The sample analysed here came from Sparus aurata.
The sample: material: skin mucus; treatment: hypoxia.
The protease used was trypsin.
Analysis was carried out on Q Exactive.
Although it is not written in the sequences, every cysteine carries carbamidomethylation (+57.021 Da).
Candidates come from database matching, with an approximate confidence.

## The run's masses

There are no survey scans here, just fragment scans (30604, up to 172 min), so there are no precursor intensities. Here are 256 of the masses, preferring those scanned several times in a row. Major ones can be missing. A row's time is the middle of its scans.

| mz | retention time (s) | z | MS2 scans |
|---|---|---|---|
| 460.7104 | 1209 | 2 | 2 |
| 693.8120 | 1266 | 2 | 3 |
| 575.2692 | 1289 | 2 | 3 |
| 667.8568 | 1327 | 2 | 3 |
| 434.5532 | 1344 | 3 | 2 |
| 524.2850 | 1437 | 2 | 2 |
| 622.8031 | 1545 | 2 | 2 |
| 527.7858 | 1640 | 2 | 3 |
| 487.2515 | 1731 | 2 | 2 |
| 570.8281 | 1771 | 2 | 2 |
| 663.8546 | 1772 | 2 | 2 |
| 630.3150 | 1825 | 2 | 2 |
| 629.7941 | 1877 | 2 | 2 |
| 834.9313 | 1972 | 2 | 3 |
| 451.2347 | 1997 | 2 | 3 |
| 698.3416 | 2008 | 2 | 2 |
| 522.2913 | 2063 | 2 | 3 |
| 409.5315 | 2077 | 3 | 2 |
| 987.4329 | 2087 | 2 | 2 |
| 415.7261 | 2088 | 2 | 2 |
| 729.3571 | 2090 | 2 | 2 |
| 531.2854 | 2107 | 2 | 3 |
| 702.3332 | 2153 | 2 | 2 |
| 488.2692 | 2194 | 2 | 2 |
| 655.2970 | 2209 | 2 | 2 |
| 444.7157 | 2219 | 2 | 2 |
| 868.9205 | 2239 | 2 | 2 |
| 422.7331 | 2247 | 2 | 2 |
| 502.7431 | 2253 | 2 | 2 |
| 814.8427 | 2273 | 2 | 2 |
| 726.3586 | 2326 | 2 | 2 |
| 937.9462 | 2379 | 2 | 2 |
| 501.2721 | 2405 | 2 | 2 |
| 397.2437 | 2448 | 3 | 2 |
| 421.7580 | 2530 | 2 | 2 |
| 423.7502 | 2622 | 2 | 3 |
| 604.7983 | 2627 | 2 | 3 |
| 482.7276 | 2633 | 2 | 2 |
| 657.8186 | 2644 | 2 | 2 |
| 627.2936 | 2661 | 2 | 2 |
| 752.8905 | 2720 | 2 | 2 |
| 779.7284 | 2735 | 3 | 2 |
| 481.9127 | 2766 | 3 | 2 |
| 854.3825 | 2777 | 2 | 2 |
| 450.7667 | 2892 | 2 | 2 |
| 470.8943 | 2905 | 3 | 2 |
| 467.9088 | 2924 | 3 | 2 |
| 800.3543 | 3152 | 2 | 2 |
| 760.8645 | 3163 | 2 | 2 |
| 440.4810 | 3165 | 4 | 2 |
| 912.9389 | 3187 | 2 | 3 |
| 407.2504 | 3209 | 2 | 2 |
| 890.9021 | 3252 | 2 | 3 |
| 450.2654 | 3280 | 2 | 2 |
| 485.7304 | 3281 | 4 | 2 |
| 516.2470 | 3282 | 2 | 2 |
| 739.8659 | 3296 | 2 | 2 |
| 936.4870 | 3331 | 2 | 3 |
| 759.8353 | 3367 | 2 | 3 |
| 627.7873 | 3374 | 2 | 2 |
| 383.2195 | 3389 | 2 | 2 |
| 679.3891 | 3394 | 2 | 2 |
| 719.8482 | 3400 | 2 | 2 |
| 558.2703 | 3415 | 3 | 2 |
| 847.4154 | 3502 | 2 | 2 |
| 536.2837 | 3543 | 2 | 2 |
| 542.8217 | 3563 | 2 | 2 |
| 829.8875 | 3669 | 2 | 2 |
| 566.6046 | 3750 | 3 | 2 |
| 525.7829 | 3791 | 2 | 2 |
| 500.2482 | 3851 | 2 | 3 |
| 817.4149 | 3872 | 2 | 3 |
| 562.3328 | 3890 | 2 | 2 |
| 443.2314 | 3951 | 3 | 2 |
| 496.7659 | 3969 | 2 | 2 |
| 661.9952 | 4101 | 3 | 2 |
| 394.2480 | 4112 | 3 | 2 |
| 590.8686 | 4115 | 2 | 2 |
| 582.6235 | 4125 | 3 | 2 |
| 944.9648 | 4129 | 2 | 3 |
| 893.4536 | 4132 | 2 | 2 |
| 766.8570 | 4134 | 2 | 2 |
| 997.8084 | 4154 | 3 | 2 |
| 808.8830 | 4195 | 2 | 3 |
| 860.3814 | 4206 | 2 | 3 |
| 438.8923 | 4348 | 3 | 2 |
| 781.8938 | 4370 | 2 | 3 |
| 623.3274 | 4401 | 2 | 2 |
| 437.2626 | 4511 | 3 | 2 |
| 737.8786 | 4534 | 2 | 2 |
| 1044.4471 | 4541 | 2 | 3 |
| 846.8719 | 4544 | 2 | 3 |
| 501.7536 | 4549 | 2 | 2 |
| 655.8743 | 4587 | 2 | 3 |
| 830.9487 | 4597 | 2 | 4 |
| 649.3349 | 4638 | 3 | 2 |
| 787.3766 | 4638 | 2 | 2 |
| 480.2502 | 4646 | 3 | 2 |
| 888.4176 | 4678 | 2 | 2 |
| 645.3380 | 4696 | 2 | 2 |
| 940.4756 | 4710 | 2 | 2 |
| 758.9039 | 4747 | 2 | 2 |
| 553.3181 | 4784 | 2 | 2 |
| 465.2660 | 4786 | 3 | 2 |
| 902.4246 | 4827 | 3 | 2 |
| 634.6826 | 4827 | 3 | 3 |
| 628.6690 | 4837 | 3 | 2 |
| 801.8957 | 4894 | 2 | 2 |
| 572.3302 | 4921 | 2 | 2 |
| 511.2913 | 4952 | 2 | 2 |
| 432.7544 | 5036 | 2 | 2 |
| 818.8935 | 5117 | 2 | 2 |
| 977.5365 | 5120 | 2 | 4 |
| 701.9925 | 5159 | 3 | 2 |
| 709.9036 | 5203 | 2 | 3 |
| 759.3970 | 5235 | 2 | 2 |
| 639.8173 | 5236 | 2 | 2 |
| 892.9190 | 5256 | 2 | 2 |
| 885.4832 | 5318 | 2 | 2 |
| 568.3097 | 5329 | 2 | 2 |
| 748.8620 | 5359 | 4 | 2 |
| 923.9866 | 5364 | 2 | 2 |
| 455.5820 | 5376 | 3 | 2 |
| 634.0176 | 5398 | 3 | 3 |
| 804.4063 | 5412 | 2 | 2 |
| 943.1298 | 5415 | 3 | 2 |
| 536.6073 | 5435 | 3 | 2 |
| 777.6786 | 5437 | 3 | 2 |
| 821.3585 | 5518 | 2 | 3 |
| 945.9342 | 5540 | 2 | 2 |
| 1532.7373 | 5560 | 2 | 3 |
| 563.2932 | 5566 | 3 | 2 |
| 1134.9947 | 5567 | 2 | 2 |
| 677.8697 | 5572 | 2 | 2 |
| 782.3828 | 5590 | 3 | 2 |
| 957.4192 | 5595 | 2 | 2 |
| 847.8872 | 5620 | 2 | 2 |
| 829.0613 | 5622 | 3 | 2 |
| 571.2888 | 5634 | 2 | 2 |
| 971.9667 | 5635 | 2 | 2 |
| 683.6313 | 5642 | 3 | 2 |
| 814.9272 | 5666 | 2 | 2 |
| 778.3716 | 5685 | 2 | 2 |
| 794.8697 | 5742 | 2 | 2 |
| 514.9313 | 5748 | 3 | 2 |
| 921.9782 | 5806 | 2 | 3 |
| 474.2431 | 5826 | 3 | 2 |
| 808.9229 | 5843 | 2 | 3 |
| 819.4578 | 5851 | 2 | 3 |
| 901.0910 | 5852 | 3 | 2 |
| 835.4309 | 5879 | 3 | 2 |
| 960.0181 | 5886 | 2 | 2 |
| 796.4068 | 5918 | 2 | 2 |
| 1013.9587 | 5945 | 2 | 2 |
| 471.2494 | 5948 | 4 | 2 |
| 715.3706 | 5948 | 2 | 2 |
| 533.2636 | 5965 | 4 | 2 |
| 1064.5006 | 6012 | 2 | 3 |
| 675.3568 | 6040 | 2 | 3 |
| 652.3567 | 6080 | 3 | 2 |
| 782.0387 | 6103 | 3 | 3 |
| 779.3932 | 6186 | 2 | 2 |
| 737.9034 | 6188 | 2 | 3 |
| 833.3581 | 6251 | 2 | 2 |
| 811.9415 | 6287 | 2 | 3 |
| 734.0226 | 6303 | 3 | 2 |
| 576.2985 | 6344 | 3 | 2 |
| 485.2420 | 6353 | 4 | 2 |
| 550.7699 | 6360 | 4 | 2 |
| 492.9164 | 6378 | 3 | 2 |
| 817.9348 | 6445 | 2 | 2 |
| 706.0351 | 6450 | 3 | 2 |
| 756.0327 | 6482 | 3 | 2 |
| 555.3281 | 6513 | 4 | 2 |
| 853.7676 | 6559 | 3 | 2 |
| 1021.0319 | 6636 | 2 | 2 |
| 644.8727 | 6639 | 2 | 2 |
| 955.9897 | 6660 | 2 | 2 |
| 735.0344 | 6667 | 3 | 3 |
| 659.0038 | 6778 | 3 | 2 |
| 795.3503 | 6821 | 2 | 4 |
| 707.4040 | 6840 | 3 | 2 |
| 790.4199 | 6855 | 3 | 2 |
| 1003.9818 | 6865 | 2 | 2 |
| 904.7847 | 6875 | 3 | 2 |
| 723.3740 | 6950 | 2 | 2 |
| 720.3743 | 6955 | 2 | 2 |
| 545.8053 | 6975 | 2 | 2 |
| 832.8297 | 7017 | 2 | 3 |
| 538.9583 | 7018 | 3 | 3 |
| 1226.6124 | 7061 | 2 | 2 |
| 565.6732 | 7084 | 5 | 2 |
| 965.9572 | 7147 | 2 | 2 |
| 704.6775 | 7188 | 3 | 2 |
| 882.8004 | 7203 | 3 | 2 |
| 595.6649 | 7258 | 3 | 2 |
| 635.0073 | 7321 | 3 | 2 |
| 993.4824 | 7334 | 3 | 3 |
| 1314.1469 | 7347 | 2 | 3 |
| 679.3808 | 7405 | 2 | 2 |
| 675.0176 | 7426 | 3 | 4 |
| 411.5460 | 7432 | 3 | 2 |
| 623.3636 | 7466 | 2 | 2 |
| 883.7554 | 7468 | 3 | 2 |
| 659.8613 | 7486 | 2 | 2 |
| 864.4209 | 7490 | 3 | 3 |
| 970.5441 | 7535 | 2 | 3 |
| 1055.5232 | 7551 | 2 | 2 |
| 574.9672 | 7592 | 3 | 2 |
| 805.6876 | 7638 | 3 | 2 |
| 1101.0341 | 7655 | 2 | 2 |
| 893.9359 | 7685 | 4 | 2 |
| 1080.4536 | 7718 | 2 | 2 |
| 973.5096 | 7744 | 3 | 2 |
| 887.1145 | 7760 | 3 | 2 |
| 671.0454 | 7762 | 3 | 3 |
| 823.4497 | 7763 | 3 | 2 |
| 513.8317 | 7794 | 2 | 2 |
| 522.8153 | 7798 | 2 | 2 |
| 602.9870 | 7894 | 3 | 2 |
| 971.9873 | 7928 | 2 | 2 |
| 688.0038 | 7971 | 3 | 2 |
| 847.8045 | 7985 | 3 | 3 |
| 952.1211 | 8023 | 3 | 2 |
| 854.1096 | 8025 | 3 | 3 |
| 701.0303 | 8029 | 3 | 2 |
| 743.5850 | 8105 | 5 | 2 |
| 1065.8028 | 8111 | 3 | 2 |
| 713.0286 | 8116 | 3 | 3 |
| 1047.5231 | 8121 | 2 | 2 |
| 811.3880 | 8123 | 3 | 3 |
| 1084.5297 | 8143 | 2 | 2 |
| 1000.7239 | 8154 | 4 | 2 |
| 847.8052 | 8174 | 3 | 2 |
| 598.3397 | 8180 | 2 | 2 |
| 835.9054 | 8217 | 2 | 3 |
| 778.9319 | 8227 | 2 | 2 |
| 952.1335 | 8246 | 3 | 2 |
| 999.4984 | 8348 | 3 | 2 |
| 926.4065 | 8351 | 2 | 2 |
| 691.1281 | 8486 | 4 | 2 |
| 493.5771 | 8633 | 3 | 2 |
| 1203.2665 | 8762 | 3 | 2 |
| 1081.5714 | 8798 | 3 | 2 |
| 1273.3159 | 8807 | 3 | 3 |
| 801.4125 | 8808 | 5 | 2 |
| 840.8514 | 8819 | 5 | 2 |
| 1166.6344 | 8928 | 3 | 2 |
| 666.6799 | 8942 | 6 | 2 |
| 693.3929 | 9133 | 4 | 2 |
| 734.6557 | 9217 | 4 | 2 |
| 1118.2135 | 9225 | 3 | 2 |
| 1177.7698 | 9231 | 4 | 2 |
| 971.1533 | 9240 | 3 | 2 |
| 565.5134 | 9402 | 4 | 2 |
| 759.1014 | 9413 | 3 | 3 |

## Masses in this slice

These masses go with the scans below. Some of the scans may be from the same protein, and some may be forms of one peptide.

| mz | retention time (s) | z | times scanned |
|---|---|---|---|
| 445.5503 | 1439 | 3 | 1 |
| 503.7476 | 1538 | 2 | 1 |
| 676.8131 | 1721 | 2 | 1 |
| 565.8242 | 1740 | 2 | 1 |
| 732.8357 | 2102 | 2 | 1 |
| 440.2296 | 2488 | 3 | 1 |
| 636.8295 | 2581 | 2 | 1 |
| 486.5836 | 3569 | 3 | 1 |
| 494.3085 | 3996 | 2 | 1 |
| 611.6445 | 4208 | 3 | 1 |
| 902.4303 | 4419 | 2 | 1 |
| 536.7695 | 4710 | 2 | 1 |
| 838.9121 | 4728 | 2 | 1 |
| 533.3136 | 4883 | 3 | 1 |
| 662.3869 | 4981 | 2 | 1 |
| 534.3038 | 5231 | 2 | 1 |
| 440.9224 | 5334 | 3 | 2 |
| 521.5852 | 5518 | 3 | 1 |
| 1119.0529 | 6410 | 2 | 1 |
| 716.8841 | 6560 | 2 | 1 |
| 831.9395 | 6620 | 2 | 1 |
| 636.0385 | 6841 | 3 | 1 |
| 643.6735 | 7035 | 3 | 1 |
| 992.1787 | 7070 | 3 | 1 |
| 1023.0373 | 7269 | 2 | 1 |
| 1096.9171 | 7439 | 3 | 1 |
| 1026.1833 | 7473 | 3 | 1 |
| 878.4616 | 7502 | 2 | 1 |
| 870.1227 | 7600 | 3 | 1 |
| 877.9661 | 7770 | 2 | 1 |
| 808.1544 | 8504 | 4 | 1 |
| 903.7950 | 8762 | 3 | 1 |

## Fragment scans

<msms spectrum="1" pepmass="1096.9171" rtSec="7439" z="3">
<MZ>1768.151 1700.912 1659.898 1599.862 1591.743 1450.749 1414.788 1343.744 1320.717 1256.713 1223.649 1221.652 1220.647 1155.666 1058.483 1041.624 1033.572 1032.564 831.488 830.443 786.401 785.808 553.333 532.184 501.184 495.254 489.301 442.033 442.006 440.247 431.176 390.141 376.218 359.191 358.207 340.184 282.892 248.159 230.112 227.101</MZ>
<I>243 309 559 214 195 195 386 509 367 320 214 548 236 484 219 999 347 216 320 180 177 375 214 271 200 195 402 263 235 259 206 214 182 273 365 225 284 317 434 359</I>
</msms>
Peptide candidates: {"MMSVVQTKPVQTSAVTGQASTNPLTQIIQTK selected as M+1": "85%"}
Annotation: y2 = 248.159, y3 = 376.218, y4 = 489.301, y7 = 831.488, y9 = 1041.624, y10 = 1155.666, y11 = 1256.713, y12 = 1343.744, y13 = 1414.788, y15 = 1599.862, y16 = 1700.912, y3-18 = 358.207, y3-17 = 359.191, b4-18 = 431.176, internal-QT = 230.112, internal-PLTQ = 440.247, internal-PLTQI = 553.333

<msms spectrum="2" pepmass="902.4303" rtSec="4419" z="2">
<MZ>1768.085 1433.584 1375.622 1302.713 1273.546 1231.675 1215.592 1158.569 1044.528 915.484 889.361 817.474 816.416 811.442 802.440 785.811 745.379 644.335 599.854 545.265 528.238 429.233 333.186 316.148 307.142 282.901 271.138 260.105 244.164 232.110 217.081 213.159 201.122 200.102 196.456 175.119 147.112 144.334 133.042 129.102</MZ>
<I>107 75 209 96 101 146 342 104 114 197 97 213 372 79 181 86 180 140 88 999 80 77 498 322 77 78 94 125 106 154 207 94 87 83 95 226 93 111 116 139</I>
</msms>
Peptide candidates: {"TDVLCGNEVATVPDTGR": "99%"}
Annotation: y1 = 175.119, y3 = 333.186, y5 = 545.265, y6 = 644.335, y7 = 745.379, y8 = 816.416, y9 = 915.484, y10 = 1044.528, y11 = 1158.569, y12 = 1215.592, y13 = 1375.622, b2 = 217.081, b3 = 316.148, b4 = 429.233, b8 = 889.361, y5-17 = 528.238, internal-TV = 201.122, internal-VL = 213.159, C(cam) immonium = 133.042

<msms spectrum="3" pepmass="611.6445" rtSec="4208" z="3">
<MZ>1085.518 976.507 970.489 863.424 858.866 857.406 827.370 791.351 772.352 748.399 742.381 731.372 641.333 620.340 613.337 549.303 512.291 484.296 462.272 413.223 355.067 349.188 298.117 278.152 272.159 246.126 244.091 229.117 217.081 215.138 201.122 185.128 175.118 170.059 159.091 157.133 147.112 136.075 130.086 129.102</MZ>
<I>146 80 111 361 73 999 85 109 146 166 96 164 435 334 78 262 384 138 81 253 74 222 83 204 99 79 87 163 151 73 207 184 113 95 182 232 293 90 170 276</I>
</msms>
Peptide candidates: {"RQQVETDLDQASLAMK": "99%"}
Annotation: y1 = 147.112, y2 = 278.152, y3 = 349.188, y4 = 462.272, y5 = 549.303, y6 = 620.340, y7 = 748.399, y8 = 863.424, y9 = 976.507, b3 = 413.223, b4 = 512.291, b5 = 641.333, b6 = 742.381, b7 = 857.406, b8 = 970.489, b9 = 1085.518, y1-18 = 129.102, y1-17 = 130.086, y7-17 = 731.372, a4 = 484.296, a5 = 613.337, internal-LA-28 = 157.133, internal-LA = 185.128, internal-SL = 201.122, internal-TD = 217.081, internal-VE = 229.117, internal-DQ = 244.091, internal-ASL = 272.159

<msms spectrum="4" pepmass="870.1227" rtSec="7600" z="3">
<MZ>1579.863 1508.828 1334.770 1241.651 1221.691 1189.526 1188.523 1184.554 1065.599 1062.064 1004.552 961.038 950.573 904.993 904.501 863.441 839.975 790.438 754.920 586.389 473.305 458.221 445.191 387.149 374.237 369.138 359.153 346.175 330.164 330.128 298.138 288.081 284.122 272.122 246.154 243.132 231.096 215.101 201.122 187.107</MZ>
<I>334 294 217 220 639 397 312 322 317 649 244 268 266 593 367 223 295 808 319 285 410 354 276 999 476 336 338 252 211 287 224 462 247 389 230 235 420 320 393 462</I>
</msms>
Peptide candidates: {"VDDGVDSLEVASSLGVDHQVIVGAVK": "99%"}
Annotation: y4 = 374.237, y5 = 473.305, y6 = 586.389, y9 = 950.573, y10 = 1065.599, y12 = 1221.691, y13 = 1334.770, y15 = 1508.828, y15^2 = 754.920, y16 = 1579.863, y16^2 = 790.438, y17^2 = 839.975, y18^2 = 904.501, y19^2 = 961.038, y20^2 = 1004.552, y21^2 = 1062.064, b2 = 215.101, b3 = 330.128, b4 = 387.149, b4-18 = 369.138, a2 = 187.107, a4 = 359.153, internal-SL = 201.122, internal-LE = 243.132, internal-DGV = 272.122, internal-DDG = 288.081, internal-SLE = 330.164, internal-DSLE = 445.191

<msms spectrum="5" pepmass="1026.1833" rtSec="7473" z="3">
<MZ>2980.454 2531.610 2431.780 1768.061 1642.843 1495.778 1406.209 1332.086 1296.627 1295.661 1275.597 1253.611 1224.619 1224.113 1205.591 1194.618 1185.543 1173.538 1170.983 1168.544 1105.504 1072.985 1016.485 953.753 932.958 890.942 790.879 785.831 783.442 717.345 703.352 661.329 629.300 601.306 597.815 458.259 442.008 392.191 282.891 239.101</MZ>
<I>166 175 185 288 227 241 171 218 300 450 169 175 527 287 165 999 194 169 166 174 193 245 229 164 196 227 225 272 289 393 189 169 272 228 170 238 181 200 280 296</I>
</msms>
Peptide candidates: {"YSLAGHPSQNQLHFSLTPAQDTGLTVHR selected as M+1": "90%"}
Annotation: y7 = 783.442, y11 = 1194.618, y11^2 = 597.815, y12 = 1295.661, y14 = 1495.778, y15 = 1642.843, y22^2 = 1224.113, b6 = 629.300, b12 = 1296.627, b13^2 = 717.345, b14^2 = 790.879, b16^2 = 890.942, a6 = 601.306, y22^2 iso1 = 1224.619

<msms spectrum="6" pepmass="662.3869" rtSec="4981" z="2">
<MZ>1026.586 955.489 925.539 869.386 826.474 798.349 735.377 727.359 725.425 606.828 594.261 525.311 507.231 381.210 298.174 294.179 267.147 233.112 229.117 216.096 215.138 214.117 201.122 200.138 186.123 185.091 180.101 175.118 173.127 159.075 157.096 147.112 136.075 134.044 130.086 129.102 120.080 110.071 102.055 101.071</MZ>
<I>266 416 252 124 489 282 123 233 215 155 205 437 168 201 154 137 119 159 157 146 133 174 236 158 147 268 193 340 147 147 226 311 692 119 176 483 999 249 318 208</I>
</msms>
Peptide candidates: {"SPLTVTSLPPGVR": "99%"}
Annotation: y1 = 175.118, y5 = 525.311, y7 = 725.425, y8 = 826.474, y9 = 925.539, y10 = 1026.586, b2 = 185.091, b3 = 298.174, b4-18 = 381.210, a2 = 157.096

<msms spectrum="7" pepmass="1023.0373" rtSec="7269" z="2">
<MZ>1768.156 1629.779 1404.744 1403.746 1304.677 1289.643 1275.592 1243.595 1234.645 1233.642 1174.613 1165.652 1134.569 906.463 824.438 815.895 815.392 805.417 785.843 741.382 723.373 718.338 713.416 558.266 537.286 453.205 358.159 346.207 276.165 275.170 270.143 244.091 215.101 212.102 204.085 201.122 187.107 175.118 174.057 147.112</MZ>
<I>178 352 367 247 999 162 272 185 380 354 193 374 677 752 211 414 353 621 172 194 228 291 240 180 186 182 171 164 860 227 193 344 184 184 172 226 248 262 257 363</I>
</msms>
Peptide candidates: {"ATVGGQQVAVIDTPGLFDTR": "90%"}
Annotation: y1 = 175.118, y2 = 276.165, y7 = 805.417, y8 = 906.463, y10 = 1134.569, y11 = 1233.642, y12 = 1304.677, y13 = 1403.746, b8 = 741.382, b8-18 = 723.373, internal-TV = 201.122, y11 iso1 = 1234.645, y13 iso1 = 1404.744

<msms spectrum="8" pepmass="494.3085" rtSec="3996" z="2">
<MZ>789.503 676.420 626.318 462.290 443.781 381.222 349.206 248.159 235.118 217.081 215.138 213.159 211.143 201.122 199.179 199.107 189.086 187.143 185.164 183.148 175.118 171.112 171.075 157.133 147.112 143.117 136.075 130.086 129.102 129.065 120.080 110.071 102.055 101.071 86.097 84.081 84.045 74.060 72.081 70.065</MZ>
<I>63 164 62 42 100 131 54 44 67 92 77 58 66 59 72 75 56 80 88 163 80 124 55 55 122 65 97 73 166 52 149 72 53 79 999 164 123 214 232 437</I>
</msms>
Peptide candidates: {"TPITILTTK": "99%"}
Annotation: y1 = 147.112, y2 = 248.159, y3 = 349.206, y4 = 462.290, y6 = 676.420, y7 = 789.503, y8^2 = 443.781, b2 = 199.107, y1-18 = 129.102, y1-17 = 130.086, a1 = 74.060, a2 = 171.112, internal-PI-28 = 183.148, internal-IT-28 = 187.143, internal-PI = 211.143, internal-IT = 215.138, P immonium = 70.065, K-17 immonium = 84.081, L/I immonium = 86.097

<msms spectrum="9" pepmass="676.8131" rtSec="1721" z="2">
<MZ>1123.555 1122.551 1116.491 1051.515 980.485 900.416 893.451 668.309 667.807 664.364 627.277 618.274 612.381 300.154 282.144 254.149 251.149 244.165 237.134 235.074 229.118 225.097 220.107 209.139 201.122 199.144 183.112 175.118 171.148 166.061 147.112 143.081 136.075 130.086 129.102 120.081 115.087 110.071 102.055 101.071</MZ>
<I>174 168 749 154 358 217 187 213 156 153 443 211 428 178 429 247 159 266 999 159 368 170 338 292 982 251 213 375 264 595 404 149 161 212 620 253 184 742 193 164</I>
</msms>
Peptide candidates: {"VHSEGGFGSQGYK": "90%"}
Annotation: y1 = 147.112, y9 = 900.416, y11 = 1116.491, y12^2 = 627.277, b2 = 237.134, y1-18 = 129.102, y1-17 = 130.086, y12-18^2 = 618.274, a2 = 209.139, precursor-18^2 = 667.807, Q immonium = 101.071, E immonium = 102.055, H immonium = 110.071, F immonium = 120.081, Y immonium = 136.075, precursor-18^2 iso1 = 668.309
Probably mixed in: EVAASTESLQTSK (2+), giving b2 = 229.118, b3 = 300.154, y8 = 893.451, y9 = 980.485, y10 = 1051.515, y11 = 1122.551

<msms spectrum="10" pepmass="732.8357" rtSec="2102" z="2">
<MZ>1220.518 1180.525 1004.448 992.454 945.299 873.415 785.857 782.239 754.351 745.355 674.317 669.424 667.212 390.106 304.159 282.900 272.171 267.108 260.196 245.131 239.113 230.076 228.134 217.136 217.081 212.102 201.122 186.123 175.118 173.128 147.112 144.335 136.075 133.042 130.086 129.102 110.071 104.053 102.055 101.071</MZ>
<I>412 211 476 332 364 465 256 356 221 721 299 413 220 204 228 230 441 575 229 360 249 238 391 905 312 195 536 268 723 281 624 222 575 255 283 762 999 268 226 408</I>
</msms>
Peptide candidates: {"MLSEMQAENQQR": "99%"}
Annotation: y1 = 175.118, y5 = 674.317, y6 = 745.355, y7 = 873.415, y8 = 1004.448, y10 = 1220.518, b2 = 245.131, a2 = 217.136, Q immonium = 101.071, E immonium = 102.055, M immonium = 104.053

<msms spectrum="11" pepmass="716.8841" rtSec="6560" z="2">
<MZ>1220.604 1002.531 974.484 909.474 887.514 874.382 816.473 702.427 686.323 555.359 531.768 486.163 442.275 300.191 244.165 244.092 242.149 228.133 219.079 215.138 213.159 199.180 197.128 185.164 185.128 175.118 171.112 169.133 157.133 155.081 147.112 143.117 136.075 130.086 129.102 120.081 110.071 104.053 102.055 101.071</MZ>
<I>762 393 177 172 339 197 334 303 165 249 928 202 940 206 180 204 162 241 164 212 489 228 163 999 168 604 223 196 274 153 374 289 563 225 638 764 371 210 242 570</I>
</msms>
Peptide candidates: {"IVSMDANFIPVAR": "99%"}
Annotation: y1 = 175.118, y4 = 442.275, y5 = 555.359, y6 = 702.427, y7 = 816.473, y8 = 887.514, y9 = 1002.531, y11 = 1220.604, b2 = 213.159, b3 = 300.191, a2 = 185.164, internal-VA-28 = 143.117, internal-PV-28 = 169.133, internal-VA = 171.112, internal-PV = 197.128, internal-SM = 219.079, M immonium = 104.053, F immonium = 120.081

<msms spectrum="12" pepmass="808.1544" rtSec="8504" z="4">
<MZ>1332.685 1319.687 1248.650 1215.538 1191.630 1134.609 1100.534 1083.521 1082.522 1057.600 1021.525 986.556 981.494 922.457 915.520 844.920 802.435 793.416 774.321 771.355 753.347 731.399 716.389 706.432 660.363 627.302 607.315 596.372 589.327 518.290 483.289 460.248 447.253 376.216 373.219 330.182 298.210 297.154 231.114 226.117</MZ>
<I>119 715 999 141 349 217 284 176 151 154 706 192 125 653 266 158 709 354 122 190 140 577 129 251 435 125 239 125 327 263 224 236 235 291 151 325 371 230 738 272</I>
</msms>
Peptide candidates: {"MVVPAQTTQGSPIGSSPQMSGMAALAAAAAATQK": "90%"}
Annotation: y3 = 376.216, y4 = 447.253, y5 = 518.290, y6 = 589.327, y7 = 660.363, y8 = 731.399, y9 = 802.435, y10 = 915.520, y11 = 986.556, y12 = 1057.600, y15 = 1332.685, y18^2 = 844.920, b2 = 231.114, b3 = 330.182, b11 = 1100.534, b11-18 = 1082.522, internal-PQ = 226.117, internal-PAQ = 297.154, internal-PAQTTQ = 627.302, b11-18 iso1 = 1083.521

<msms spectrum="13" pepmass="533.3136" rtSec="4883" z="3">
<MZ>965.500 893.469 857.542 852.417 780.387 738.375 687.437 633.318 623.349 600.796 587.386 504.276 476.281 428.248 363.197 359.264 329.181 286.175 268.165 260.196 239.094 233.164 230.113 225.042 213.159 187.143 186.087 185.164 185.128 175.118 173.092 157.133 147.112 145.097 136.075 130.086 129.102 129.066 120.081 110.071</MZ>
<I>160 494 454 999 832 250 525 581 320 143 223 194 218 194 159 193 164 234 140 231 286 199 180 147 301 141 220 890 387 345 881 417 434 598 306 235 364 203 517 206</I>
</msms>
Peptide candidates: {"LATAAGQQGLTQVVLK": "99%"}
Annotation: y1 = 147.112, y2 = 260.196, y3 = 359.264, y6 = 687.437, y8 = 857.542, b2 = 185.128, b3 = 286.175, b5 = 428.248, y1-18 = 129.102, y1-17 = 130.086, b3-18 = 268.165, a2 = 157.133, internal-TQV = 329.181
Probably mixed in: VLNDFLSTR (2+), giving y1 = 175.118, b2 = 213.159, y3 = 363.197, y4 = 476.281, y5 = 623.349, y6 = 738.375, y7 = 852.417, y8 = 965.500

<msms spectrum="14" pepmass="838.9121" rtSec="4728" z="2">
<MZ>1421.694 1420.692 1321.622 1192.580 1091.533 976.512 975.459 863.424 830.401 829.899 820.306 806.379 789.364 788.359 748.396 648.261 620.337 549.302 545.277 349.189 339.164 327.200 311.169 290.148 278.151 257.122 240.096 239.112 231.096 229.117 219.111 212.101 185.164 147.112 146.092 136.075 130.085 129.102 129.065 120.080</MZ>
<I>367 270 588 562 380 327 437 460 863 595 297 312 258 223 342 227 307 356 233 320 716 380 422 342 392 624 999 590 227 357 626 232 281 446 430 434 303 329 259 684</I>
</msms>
Relative to scan 3, this peptide measures about 156.10 Da lighter. Recurring here: that scan's y1, y2, y3, y5, y6, y7, y8 and y9. Moved by the same mass: scan 3's b3 to 257.122 (b2 here).
Peptide candidates: {"QQVETDLDQASLAMK": "99%"}
Annotation: y1 = 147.112, y2 = 278.151, y3 = 349.189, y5 = 549.302, y6 = 620.337, y7 = 748.396, y8 = 863.424, y9 = 976.512, y10 = 1091.533, y11 = 1192.580, y12 = 1321.622, y13 = 1420.692, b2 = 257.122, y1-18 = 129.102, y1-17 = 130.085, b2-18 = 239.112, b2-17 = 240.096, b3-17 = 339.164, precursor-18^2 = 829.899, precursor-17^2 = 830.401, internal-VE = 229.117, internal-ET = 231.096, y13 iso1 = 1421.694

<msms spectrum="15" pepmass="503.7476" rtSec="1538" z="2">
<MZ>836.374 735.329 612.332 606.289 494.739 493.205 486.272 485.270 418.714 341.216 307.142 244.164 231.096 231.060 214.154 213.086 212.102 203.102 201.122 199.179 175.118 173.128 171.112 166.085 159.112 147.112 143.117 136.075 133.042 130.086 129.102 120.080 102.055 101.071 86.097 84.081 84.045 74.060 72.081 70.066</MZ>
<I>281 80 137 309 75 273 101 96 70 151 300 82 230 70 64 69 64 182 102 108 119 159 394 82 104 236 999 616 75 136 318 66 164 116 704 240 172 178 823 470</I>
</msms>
Peptide candidates: {"AVTELGECK": "99%"}
Annotation: y1 = 147.112, y2 = 307.142, y4 = 493.205, y5 = 606.289, y6 = 735.329, y7 = 836.374, b2 = 171.112, y1-18 = 129.102, y1-17 = 130.086, a2 = 143.117, a3 = 244.164, precursor-18^2 = 494.739, internal-VT-28 = 173.128, internal-VT = 201.122, internal-TE-28 = 203.102, internal-TE-18 = 213.086, internal-TE = 231.096, V immonium = 72.081, T immonium = 74.060, E-18 immonium = 84.045, K-17 immonium = 84.081, L/I immonium = 86.097, E immonium = 102.055, C(cam) immonium = 133.042

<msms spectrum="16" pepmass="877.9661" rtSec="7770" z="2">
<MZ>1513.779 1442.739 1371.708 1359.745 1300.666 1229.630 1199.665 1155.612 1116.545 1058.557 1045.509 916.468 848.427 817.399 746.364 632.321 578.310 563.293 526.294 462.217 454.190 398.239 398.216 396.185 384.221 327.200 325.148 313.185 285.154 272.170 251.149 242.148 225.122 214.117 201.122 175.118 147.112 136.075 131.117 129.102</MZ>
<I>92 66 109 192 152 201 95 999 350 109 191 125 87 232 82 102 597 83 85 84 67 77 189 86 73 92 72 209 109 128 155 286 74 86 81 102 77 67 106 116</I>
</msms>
Peptide candidates: {"LQAAAALAEVANGIEGEK": "99%"}
Annotation: y1 = 147.112, y4 = 462.217, y6 = 632.321, y7 = 746.364, y8 = 817.399, y9 = 916.468, y10 = 1045.509, y11 = 1116.545, y12 = 1229.630, y13 = 1300.666, y14 = 1371.708, y15 = 1442.739, y16 = 1513.779, b2 = 242.148, b3 = 313.185, b4 = 384.221, b6 = 526.294, y1-18 = 129.102, b2-17 = 225.122, internal-AAA = 214.117, internal-VAN = 285.154, internal-AAAL = 327.200

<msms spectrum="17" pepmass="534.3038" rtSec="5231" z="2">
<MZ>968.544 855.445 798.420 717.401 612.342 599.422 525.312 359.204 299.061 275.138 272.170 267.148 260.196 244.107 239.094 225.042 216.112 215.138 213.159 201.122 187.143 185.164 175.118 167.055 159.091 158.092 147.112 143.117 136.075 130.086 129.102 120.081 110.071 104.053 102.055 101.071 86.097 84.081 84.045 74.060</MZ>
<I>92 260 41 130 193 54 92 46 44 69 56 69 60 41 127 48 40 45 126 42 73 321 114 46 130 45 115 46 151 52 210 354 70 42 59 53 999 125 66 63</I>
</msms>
Peptide candidates: {"VLGWSGPVPR": "99%"}
Annotation: y1 = 175.118, y2 = 272.170, y5 = 525.312, y6 = 612.342, y7 = 798.420, y8 = 855.445, b2 = 213.159, y1-17 = 158.092, a2 = 185.164, internal-GW-28 = 216.112, internal-GW = 244.107, L/I immonium = 86.097, W immonium = 159.091

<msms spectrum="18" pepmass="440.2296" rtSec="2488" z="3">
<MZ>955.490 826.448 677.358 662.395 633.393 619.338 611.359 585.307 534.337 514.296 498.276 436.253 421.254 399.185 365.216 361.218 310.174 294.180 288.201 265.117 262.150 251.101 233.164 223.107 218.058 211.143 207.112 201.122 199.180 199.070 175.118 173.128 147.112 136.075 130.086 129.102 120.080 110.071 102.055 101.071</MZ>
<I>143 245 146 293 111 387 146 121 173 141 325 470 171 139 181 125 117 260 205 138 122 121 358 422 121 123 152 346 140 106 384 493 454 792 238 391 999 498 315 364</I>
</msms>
Peptide candidates: {"LSYESQIHVSR": "99%"}
Annotation: y1 = 175.118, y2 = 262.150, y3 = 361.218, y4 = 498.276, y5 = 611.359, y7 = 826.448, y8 = 955.490, b2 = 201.122, a2 = 173.128, Q immonium = 101.071, E immonium = 102.055, H immonium = 110.071, Y immonium = 136.075

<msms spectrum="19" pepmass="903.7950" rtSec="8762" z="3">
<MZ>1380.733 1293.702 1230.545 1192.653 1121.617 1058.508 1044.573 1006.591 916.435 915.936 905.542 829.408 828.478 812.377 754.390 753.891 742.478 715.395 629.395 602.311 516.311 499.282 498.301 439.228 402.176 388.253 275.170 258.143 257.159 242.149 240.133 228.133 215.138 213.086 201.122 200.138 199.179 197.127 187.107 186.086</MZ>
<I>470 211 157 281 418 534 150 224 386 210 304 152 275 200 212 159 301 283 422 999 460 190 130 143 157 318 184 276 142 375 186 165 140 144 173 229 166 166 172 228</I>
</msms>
Peptide candidates: {"ANTNSLEVSWGAVSTADTYLLQLQK": "99%"}
Annotation: y2 = 275.170, y3 = 388.253, y4 = 516.311, y5 = 629.395, y6 = 742.478, y7 = 905.542, y8 = 1006.591, y9 = 1121.617, y10 = 1192.653, y11 = 1293.702, y12 = 1380.733, b2 = 186.086, b8 = 829.408, b9 = 916.435, y2-18 = 257.159, y2-17 = 258.143, y4-18 = 498.301, y4-17 = 499.282, b8-17 = 812.377, internal-VS = 187.107, internal-SL = 201.122, internal-GAV = 228.133, internal-LQ = 242.149, internal-SWGA = 402.176

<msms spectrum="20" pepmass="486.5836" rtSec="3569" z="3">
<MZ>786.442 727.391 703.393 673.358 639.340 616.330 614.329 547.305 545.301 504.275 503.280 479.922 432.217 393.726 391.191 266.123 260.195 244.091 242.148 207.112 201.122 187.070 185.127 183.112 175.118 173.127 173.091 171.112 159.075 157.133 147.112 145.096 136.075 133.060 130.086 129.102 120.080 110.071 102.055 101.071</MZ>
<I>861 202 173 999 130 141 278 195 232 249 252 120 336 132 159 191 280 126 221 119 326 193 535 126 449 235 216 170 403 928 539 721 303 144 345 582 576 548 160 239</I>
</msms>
Peptide candidates: {"TAAGHMTQLSAELK": "90%"}
Annotation: y1 = 147.112, y2 = 260.195, y5 = 547.305, b2 = 173.091, y1-18 = 129.102, y1-17 = 130.086, a2 = 145.096, internal-AGH = 266.123, Q immonium = 101.071, E immonium = 102.055, H immonium = 110.071

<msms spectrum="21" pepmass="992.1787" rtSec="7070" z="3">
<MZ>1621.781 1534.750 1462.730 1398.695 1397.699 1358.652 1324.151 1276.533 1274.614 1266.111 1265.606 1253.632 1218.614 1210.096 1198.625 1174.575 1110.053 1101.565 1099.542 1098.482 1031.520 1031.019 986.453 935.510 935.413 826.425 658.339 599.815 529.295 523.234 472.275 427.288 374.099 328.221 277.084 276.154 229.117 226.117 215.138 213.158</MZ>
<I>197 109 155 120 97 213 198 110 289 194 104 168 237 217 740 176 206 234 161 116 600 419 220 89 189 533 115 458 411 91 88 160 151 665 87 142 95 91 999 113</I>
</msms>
Peptide candidates: {"TLLVEAEGTPQTISHNALLCPAEGPVEK": "99%"}
Annotation: y2 = 276.154, y4 = 472.275, y5 = 529.295, y6 = 658.339, y8 = 826.425, y9 = 986.453, y10 = 1099.542, y13 = 1397.699, y14 = 1534.750, y15 = 1621.781, y19^2 = 1031.019, y21^2 = 1110.053, y22^2 = 1174.575, y23^2 = 1210.096, y24^2 = 1274.614, y25^2 = 1324.151, b2 = 215.138, b3 = 328.221, b4 = 427.288, y24-18^2 = 1265.606, y24-17^2 = 1266.111, internal-LV = 213.158, internal-PQ = 226.117, internal-VE = 229.117, y19^2 iso1 = 1031.520, y13 iso1 = 1398.695

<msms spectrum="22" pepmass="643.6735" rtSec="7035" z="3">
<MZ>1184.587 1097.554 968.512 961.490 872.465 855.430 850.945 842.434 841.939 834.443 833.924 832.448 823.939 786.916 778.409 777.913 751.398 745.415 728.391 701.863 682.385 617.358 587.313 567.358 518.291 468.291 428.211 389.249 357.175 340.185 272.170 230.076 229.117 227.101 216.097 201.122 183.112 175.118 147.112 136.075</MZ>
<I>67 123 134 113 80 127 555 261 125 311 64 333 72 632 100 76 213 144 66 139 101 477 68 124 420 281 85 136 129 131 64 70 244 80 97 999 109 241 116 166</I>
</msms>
Peptide candidates: {"DLQAVRDGLESQVETLR": "99%"}
Annotation: y1 = 175.118, y3 = 389.249, y4 = 518.291, y5 = 617.358, y6 = 745.415, y7 = 832.448, y8 = 961.490, y12^2 = 701.863, y13^2 = 751.398, y14^2 = 786.916, y15^2 = 850.945, b2 = 229.117, b3 = 357.175, b4 = 428.211, b8 = 855.430, b9 = 968.512, b10 = 1097.554, b11 = 1184.587, y6-17 = 728.391, y14-18^2 = 777.913, y14-17^2 = 778.409, y15-18^2 = 841.939, y15-17^2 = 842.434, a2 = 201.122, internal-SQ = 216.097

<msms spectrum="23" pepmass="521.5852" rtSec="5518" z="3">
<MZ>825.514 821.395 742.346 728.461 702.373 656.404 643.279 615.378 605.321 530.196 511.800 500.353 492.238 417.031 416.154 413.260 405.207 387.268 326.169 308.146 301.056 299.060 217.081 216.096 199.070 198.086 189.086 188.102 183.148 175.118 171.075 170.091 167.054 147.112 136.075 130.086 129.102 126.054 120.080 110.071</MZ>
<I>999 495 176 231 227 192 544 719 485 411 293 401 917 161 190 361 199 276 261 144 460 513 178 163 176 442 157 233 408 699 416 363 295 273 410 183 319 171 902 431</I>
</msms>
Peptide candidates: {"DYHNLVSELSTER": "99%"}
Annotation: y1 = 175.118, y3 = 405.207, y4 = 492.238, y5 = 605.321, y7 = 821.395, b3 = 416.154, b4 = 530.196, b5 = 643.279, b6 = 742.346, H immonium = 110.071, Y immonium = 136.075

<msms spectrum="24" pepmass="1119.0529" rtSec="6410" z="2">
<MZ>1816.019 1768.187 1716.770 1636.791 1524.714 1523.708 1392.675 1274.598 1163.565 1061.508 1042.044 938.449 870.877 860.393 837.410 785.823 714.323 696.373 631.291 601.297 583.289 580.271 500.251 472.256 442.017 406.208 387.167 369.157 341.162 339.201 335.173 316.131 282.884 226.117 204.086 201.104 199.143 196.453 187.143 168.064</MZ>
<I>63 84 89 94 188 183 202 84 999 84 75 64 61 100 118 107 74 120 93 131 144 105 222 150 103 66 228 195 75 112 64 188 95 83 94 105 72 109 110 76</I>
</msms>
Peptide candidates: {"TIPMSAIMTQPGATGVTSSAGMK": "90%"}
Annotation: y3 = 335.173, y4 = 406.208, y6 = 580.271, y9 = 837.410, y10 = 938.449, y13 = 1163.565, y15 = 1392.675, y16 = 1523.708, y17 = 1636.791, b6 = 601.297, y14-17 = 1274.598, b6-18 = 583.289, b7-18 = 696.373, a2 = 187.143, internal-QP = 226.117, internal-PMS = 316.131, internal-PMSA = 387.167, internal-PMSAI = 500.251, internal-PMSAIM = 631.291, y16 iso1 = 1524.714

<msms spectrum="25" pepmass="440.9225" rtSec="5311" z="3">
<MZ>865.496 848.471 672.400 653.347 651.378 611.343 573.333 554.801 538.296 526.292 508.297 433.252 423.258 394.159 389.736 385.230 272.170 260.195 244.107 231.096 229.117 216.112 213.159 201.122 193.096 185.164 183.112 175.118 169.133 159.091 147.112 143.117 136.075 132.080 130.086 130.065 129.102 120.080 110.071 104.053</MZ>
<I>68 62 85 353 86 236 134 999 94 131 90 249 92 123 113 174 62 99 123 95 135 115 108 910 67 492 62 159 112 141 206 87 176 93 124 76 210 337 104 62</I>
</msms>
Against scan 17, this peptide measures about 253.15 Da heavier. The peaks in common include that scan's b2, y1 and y2. Moved by the same mass: scan 17's y6 to 865.496 (y8 here).
Peptide candidates: {"VLGWSGPVPRPR": "99%"}
Annotation: y1 = 175.118, y2 = 272.170, y7^2 = 389.736, y8 = 865.496, y8^2 = 433.252, y9^2 = 526.292, y10^2 = 554.801, y11^2 = 611.343, b2 = 213.159, y4-17 = 508.297, y8-17 = 848.471, a2 = 185.164, internal-GW-28 = 216.112, internal-GW = 244.107, W immonium = 159.091

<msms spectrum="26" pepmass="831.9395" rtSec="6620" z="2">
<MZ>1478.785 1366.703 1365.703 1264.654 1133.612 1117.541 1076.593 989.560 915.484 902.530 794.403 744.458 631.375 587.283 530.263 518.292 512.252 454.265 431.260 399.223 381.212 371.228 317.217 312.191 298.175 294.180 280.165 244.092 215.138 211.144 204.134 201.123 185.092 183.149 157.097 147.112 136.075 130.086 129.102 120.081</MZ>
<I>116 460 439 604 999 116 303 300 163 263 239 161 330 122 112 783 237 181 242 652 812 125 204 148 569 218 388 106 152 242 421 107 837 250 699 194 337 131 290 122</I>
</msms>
Peptide candidates: {"SPLTMGSSGTLISNLGK": "99%"}
Annotation: y1 = 147.112, y2 = 204.134, y3 = 317.217, y4 = 431.260, y5 = 518.292, y6 = 631.375, y7 = 744.458, y9 = 902.530, y10 = 989.560, y11 = 1076.593, y12 = 1133.612, y13 = 1264.654, y14 = 1365.703, y15 = 1478.785, b2 = 185.092, b3 = 298.175, b4 = 399.223, b5 = 530.263, b6 = 587.283, y1-18 = 129.102, y1-17 = 130.086, b3-18 = 280.165, b4-18 = 381.212, b5-18 = 512.252, a2 = 157.097, a4 = 371.228, internal-PL-28 = 183.149, internal-IS = 201.123, internal-PL = 211.144, internal-LT = 215.138, internal-PLT-18 = 294.180, internal-PLT = 312.191, y14 iso1 = 1366.703

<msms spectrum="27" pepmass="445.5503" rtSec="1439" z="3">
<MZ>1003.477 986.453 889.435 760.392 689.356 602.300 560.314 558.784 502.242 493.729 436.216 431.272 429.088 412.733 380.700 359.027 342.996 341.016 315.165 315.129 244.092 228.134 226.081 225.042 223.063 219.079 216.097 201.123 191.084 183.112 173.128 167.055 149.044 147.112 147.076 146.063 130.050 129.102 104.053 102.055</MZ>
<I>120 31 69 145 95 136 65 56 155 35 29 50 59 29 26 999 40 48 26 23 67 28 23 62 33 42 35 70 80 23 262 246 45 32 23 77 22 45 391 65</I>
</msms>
Peptide candidates: {"MSINEAEEQRK": "99%"}
Annotation: y1 = 147.112, y3 = 431.272, y4 = 560.314, y5 = 689.356, y6 = 760.392, y6^2 = 380.700, y7 = 889.435, y8 = 1003.477, y8^2 = 502.242, y9^2 = 558.784, y10^2 = 602.300, b2 = 219.079, y1-18 = 129.102, y7-18^2 = 436.216, y8-17 = 986.453, y8-17^2 = 493.729, a2 = 191.084, internal-NEA = 315.129, internal-SIN = 315.165, E immonium = 102.055, M immonium = 104.053

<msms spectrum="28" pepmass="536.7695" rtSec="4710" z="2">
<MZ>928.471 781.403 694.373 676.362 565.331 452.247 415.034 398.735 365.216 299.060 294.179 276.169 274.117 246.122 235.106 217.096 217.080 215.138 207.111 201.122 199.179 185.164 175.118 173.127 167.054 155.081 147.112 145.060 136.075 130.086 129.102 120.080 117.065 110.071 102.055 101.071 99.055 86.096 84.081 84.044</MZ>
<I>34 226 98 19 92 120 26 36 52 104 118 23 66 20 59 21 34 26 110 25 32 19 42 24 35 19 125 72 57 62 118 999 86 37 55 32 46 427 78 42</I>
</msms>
Peptide candidates: {"GSFSEISAFK": "99%"}
Annotation: y1 = 147.112, y2 = 294.179, y3 = 365.216, y4 = 452.247, y5 = 565.331, y6 = 694.373, y7 = 781.403, y8 = 928.471, b2 = 145.060, y1-18 = 129.102, y1-17 = 130.086, y2-18 = 276.169, y6-18 = 676.362, b3-18 = 274.117, a2 = 117.065, internal-IS-28 = 173.127, internal-IS = 201.122, internal-SF-28 = 207.111, internal-SE = 217.080, internal-SF-18 = 217.096, internal-SF = 235.106, E-18 immonium = 84.044, K-17 immonium = 84.081, L/I immonium = 86.096, E immonium = 102.055, F immonium = 120.080

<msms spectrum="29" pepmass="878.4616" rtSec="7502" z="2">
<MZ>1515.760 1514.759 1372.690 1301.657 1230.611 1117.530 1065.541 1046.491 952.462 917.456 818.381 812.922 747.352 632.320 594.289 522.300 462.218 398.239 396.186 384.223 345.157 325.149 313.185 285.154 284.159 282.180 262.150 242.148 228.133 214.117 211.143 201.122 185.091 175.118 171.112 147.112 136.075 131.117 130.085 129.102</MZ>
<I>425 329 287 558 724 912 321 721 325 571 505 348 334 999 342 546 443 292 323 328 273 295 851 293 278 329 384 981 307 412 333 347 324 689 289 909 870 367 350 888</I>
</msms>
Against scan 16, this peptide measures about 0.99 Da heavier. Recurring here: scan 16's b2, b3, b4, y1, y4 and y6. Shifted by that mass: that scan's y7 to 747.352, y8 to 818.381, y9 to 917.456, y10 to 1046.491, y11 to 1117.530.
Peptide candidates: {"LQAAAALAEVAN(+0.98)GIEGEK": "99%"}
Annotation: y1 = 147.112, y4 = 462.218, y6 = 632.320, y7 = 747.352, y8 = 818.381, y9 = 917.456, y10 = 1046.491, y11 = 1117.530, y12 = 1230.611, y13 = 1301.657, y14 = 1372.690, y16 = 1514.759, b2 = 242.148, b3 = 313.185, b4 = 384.223, y1-18 = 129.102, y1-17 = 130.085, internal-VA = 171.112, internal-AAA = 214.117, internal-AAAA = 285.154, y16 iso1 = 1515.760

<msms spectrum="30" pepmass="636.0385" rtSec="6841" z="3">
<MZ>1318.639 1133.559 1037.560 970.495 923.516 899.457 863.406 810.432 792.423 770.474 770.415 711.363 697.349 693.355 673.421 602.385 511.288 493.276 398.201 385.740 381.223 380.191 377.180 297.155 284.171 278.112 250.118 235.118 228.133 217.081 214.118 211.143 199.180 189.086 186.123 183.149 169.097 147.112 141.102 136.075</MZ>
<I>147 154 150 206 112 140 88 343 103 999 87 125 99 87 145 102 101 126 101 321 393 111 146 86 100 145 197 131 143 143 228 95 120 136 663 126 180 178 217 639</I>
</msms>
Peptide candidates: {"IPPSSAGTVLNVPAGATILK": "90%"}
Annotation: y1 = 147.112, y6 = 602.385, y7 = 673.421, y8 = 770.474, y8^2 = 385.740, b2 = 211.143, b8 = 711.363, b9 = 810.432, b10 = 923.516, b11 = 1037.560, b8-18 = 693.355, b9-18 = 792.423, a2 = 183.149, internal-PAGA = 297.155, internal-PAGAT = 398.201, internal-PAGATI = 511.288
Probably mixed in: NVNYVNAYAEFIEPHK (3+), giving b2 = 214.118, y2 = 284.171, y3 = 381.223, y6 = 770.415, y7 = 899.457, y8 = 970.495, y9 = 1133.559, y11 = 1318.639

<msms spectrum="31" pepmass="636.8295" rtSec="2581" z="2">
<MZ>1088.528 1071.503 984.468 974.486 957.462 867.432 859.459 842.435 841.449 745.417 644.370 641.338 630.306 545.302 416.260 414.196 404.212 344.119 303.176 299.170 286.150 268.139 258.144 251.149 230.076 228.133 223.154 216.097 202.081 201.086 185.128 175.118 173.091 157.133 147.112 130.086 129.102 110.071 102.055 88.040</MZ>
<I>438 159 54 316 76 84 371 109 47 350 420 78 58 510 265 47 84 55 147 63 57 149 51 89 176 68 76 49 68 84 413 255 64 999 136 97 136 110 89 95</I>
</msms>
Peptide candidates: {"ALNDNTVELQR": "99%"}
Annotation: y1 = 175.118, y2 = 303.176, y3 = 416.260, y4 = 545.302, y5 = 644.370, y6 = 745.417, y7 = 859.459, y8 = 974.486, y9 = 1088.528, b2 = 185.128, b3 = 299.170, b4 = 414.196, y2-17 = 286.150, y7-18 = 841.449, y7-17 = 842.435, y8-17 = 957.462, y9-17 = 1071.503, a2 = 157.133, internal-ND-28 = 202.081, internal-NT = 216.097, internal-LN = 228.133, internal-ND = 230.076, internal-NDN = 344.119, D immonium = 88.040, E immonium = 102.055

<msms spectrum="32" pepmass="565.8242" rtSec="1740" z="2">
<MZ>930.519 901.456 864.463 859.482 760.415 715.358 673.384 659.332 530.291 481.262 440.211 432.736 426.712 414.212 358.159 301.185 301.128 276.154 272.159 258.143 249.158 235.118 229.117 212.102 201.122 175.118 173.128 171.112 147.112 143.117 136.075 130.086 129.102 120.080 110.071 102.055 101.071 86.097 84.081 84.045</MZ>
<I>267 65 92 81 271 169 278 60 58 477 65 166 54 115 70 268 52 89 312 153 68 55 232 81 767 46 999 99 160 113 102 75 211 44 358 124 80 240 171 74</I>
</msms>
Peptide candidates: {"TVAVSPGTATVK": "90%"}
Annotation: y1 = 147.112, y7 = 673.384, y8 = 760.415, y9 = 859.482, y10 = 930.519, b2 = 201.122, b3 = 272.159, y1-18 = 129.102, y1-17 = 130.086, a2 = 173.128, internal-VA-28 = 143.117, internal-VA = 171.112, internal-AVS = 258.143, K-17 immonium = 84.081
Probably mixed in: VEELEAGTPGK (2+), giving b2 = 229.117, y3 = 301.185, b3 = 358.159, y6 = 530.291, y7 = 659.332, y9 = 901.456

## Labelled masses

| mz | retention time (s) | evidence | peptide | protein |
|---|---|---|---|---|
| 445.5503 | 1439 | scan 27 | MSINEAEEQRK | Desmoplakin b (A0A671W820) |
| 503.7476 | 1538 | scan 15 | AVTELGECK | Desmoplakin b (A0A671W820) |
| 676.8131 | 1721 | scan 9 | VHSEGGFGSQGYK | FARSA |
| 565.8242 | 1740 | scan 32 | TVAVSPGTATVK | hcfc1a |
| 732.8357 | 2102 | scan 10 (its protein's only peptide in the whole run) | MLSEMQAENQQR | Tripartite motif containing 25, like (A0A671Z068) (rests on one peptide) |
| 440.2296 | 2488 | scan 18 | LSYESQIHVSR | Desmoplakin b (A0A671W820) |
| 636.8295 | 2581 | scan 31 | ALNDNTVELQR | Desmoplakin b (A0A671W820) |
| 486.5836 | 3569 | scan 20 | TAAGHMTQLSAELK | Desmoplakin b (A0A671W820) |
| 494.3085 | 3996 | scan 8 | TPITILTTK | hcfc1a |
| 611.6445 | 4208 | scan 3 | RQQVETDLDQASLAMK | Desmoplakin b (A0A671W820) |
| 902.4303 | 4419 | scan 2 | TDVLCGNEVATVPDTGR | Alpha-2-macroglobulin-like (A0A671ULM8) |
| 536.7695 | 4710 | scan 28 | GSFSEISAFK | hcfc1a |
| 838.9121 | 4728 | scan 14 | QQVETDLDQASLAMK | Desmoplakin b (A0A671W820) |
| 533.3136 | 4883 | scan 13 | LATAAGQQGLTQVVLK | hcfc1a |
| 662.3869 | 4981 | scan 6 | SPLTVTSLPPGVR | hcfc1a |
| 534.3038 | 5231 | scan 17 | VLGWSGPVPR | hcfc1a |
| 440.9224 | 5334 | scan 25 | VLGWSGPVPRPR | hcfc1a |
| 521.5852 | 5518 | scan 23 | DYHNLVSELSTER | Desmoplakin b (A0A671W820) |
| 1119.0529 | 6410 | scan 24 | TIPMSAIMTQPGATGVTSSAGMK | hcfc1a |
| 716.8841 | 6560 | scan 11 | IVSMDANFIPVAR | Alpha-2-macroglobulin-like (A0A671ULM8) |
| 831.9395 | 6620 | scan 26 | SPLTMGSSGTLISNLGK | hcfc1a |
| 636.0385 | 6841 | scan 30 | IPPSSAGTVLNVPAGATILK | hcfc1a |
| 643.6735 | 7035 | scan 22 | DLQAVRDGLESQVETLR | Desmoplakin b (A0A671W820) |
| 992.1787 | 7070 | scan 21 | TLLVEAEGTPQTISHNALLCPAEGPVEK | Alpha-2-macroglobulin-like (A0A671ULM8) |
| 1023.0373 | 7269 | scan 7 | ATVGGQQVAVIDTPGLFDTR | GTPase IMAP family member 7-like (A0A671V9X4) |
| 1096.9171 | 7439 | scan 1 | MMSVVQTKPVQTSAVTGQASTNPLTQIIQTK selected as M+1 | hcfc1a |
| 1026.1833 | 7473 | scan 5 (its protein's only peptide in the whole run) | YSLAGHPSQNQLHFSLTPAQDTGLTVHR selected as M+1 | VIT domain-containing protein (A0A671W195) (rests on one peptide) |
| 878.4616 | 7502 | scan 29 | LQAAAALAEVAN(+0.98)GIEGEK | hcfc1a |
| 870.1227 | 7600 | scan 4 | VDDGVDSLEVASSLGVDHQVIVGAVK | FARSA |
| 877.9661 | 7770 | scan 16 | LQAAAALAEVANGIEGEK | hcfc1a |
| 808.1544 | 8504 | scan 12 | MVVPAQTTQGSPIGSSPQMSGMAALAAAAAATQK | hcfc1a |
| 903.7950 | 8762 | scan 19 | ANTNSLEVSWGAVSTADTYLLQLQK | hcfc1a |

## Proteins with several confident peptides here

- Scans 1, 6, 8, 12, 13, 16, 17, 19, 24, 25, 26, 28, 29, 30 and 32: 14 peptides of Host cell factor 1 (hcfc1a, A0A671W5X0). These scans cover residues 23-34, 376-400, 470-548, 618-665, 722-753, 770-785, 1455-1472 and 1552-1561 of its 1711 residues.
- Scans 2, 11 and 21: 3 peptides of Alpha-2-macroglobulin-like (LOC115569121, A0A671ULM8). These scans cover residues 145-157, 903-919 and 926-953 of its 1481 residues.
- Scans 3, 14, 15, 18, 20, 22, 23, 27 and 31: 9 peptides of Desmoplakin b (LOC115591463, A0A671W820). These scans cover residues 1050-1060, 1100-1110, 1210-1218, 1251-1267, 1277-1292, 1335-1348, 1381-1391 and 1451-1463 of its 2365 residues.
- Scans 4 and 9: 2 peptides of Phenylalanine--tRNA ligase alpha subunit (FARSA, A0A671Y4H1). These scans cover residues 17-42 and 299-311 of its 505 residues.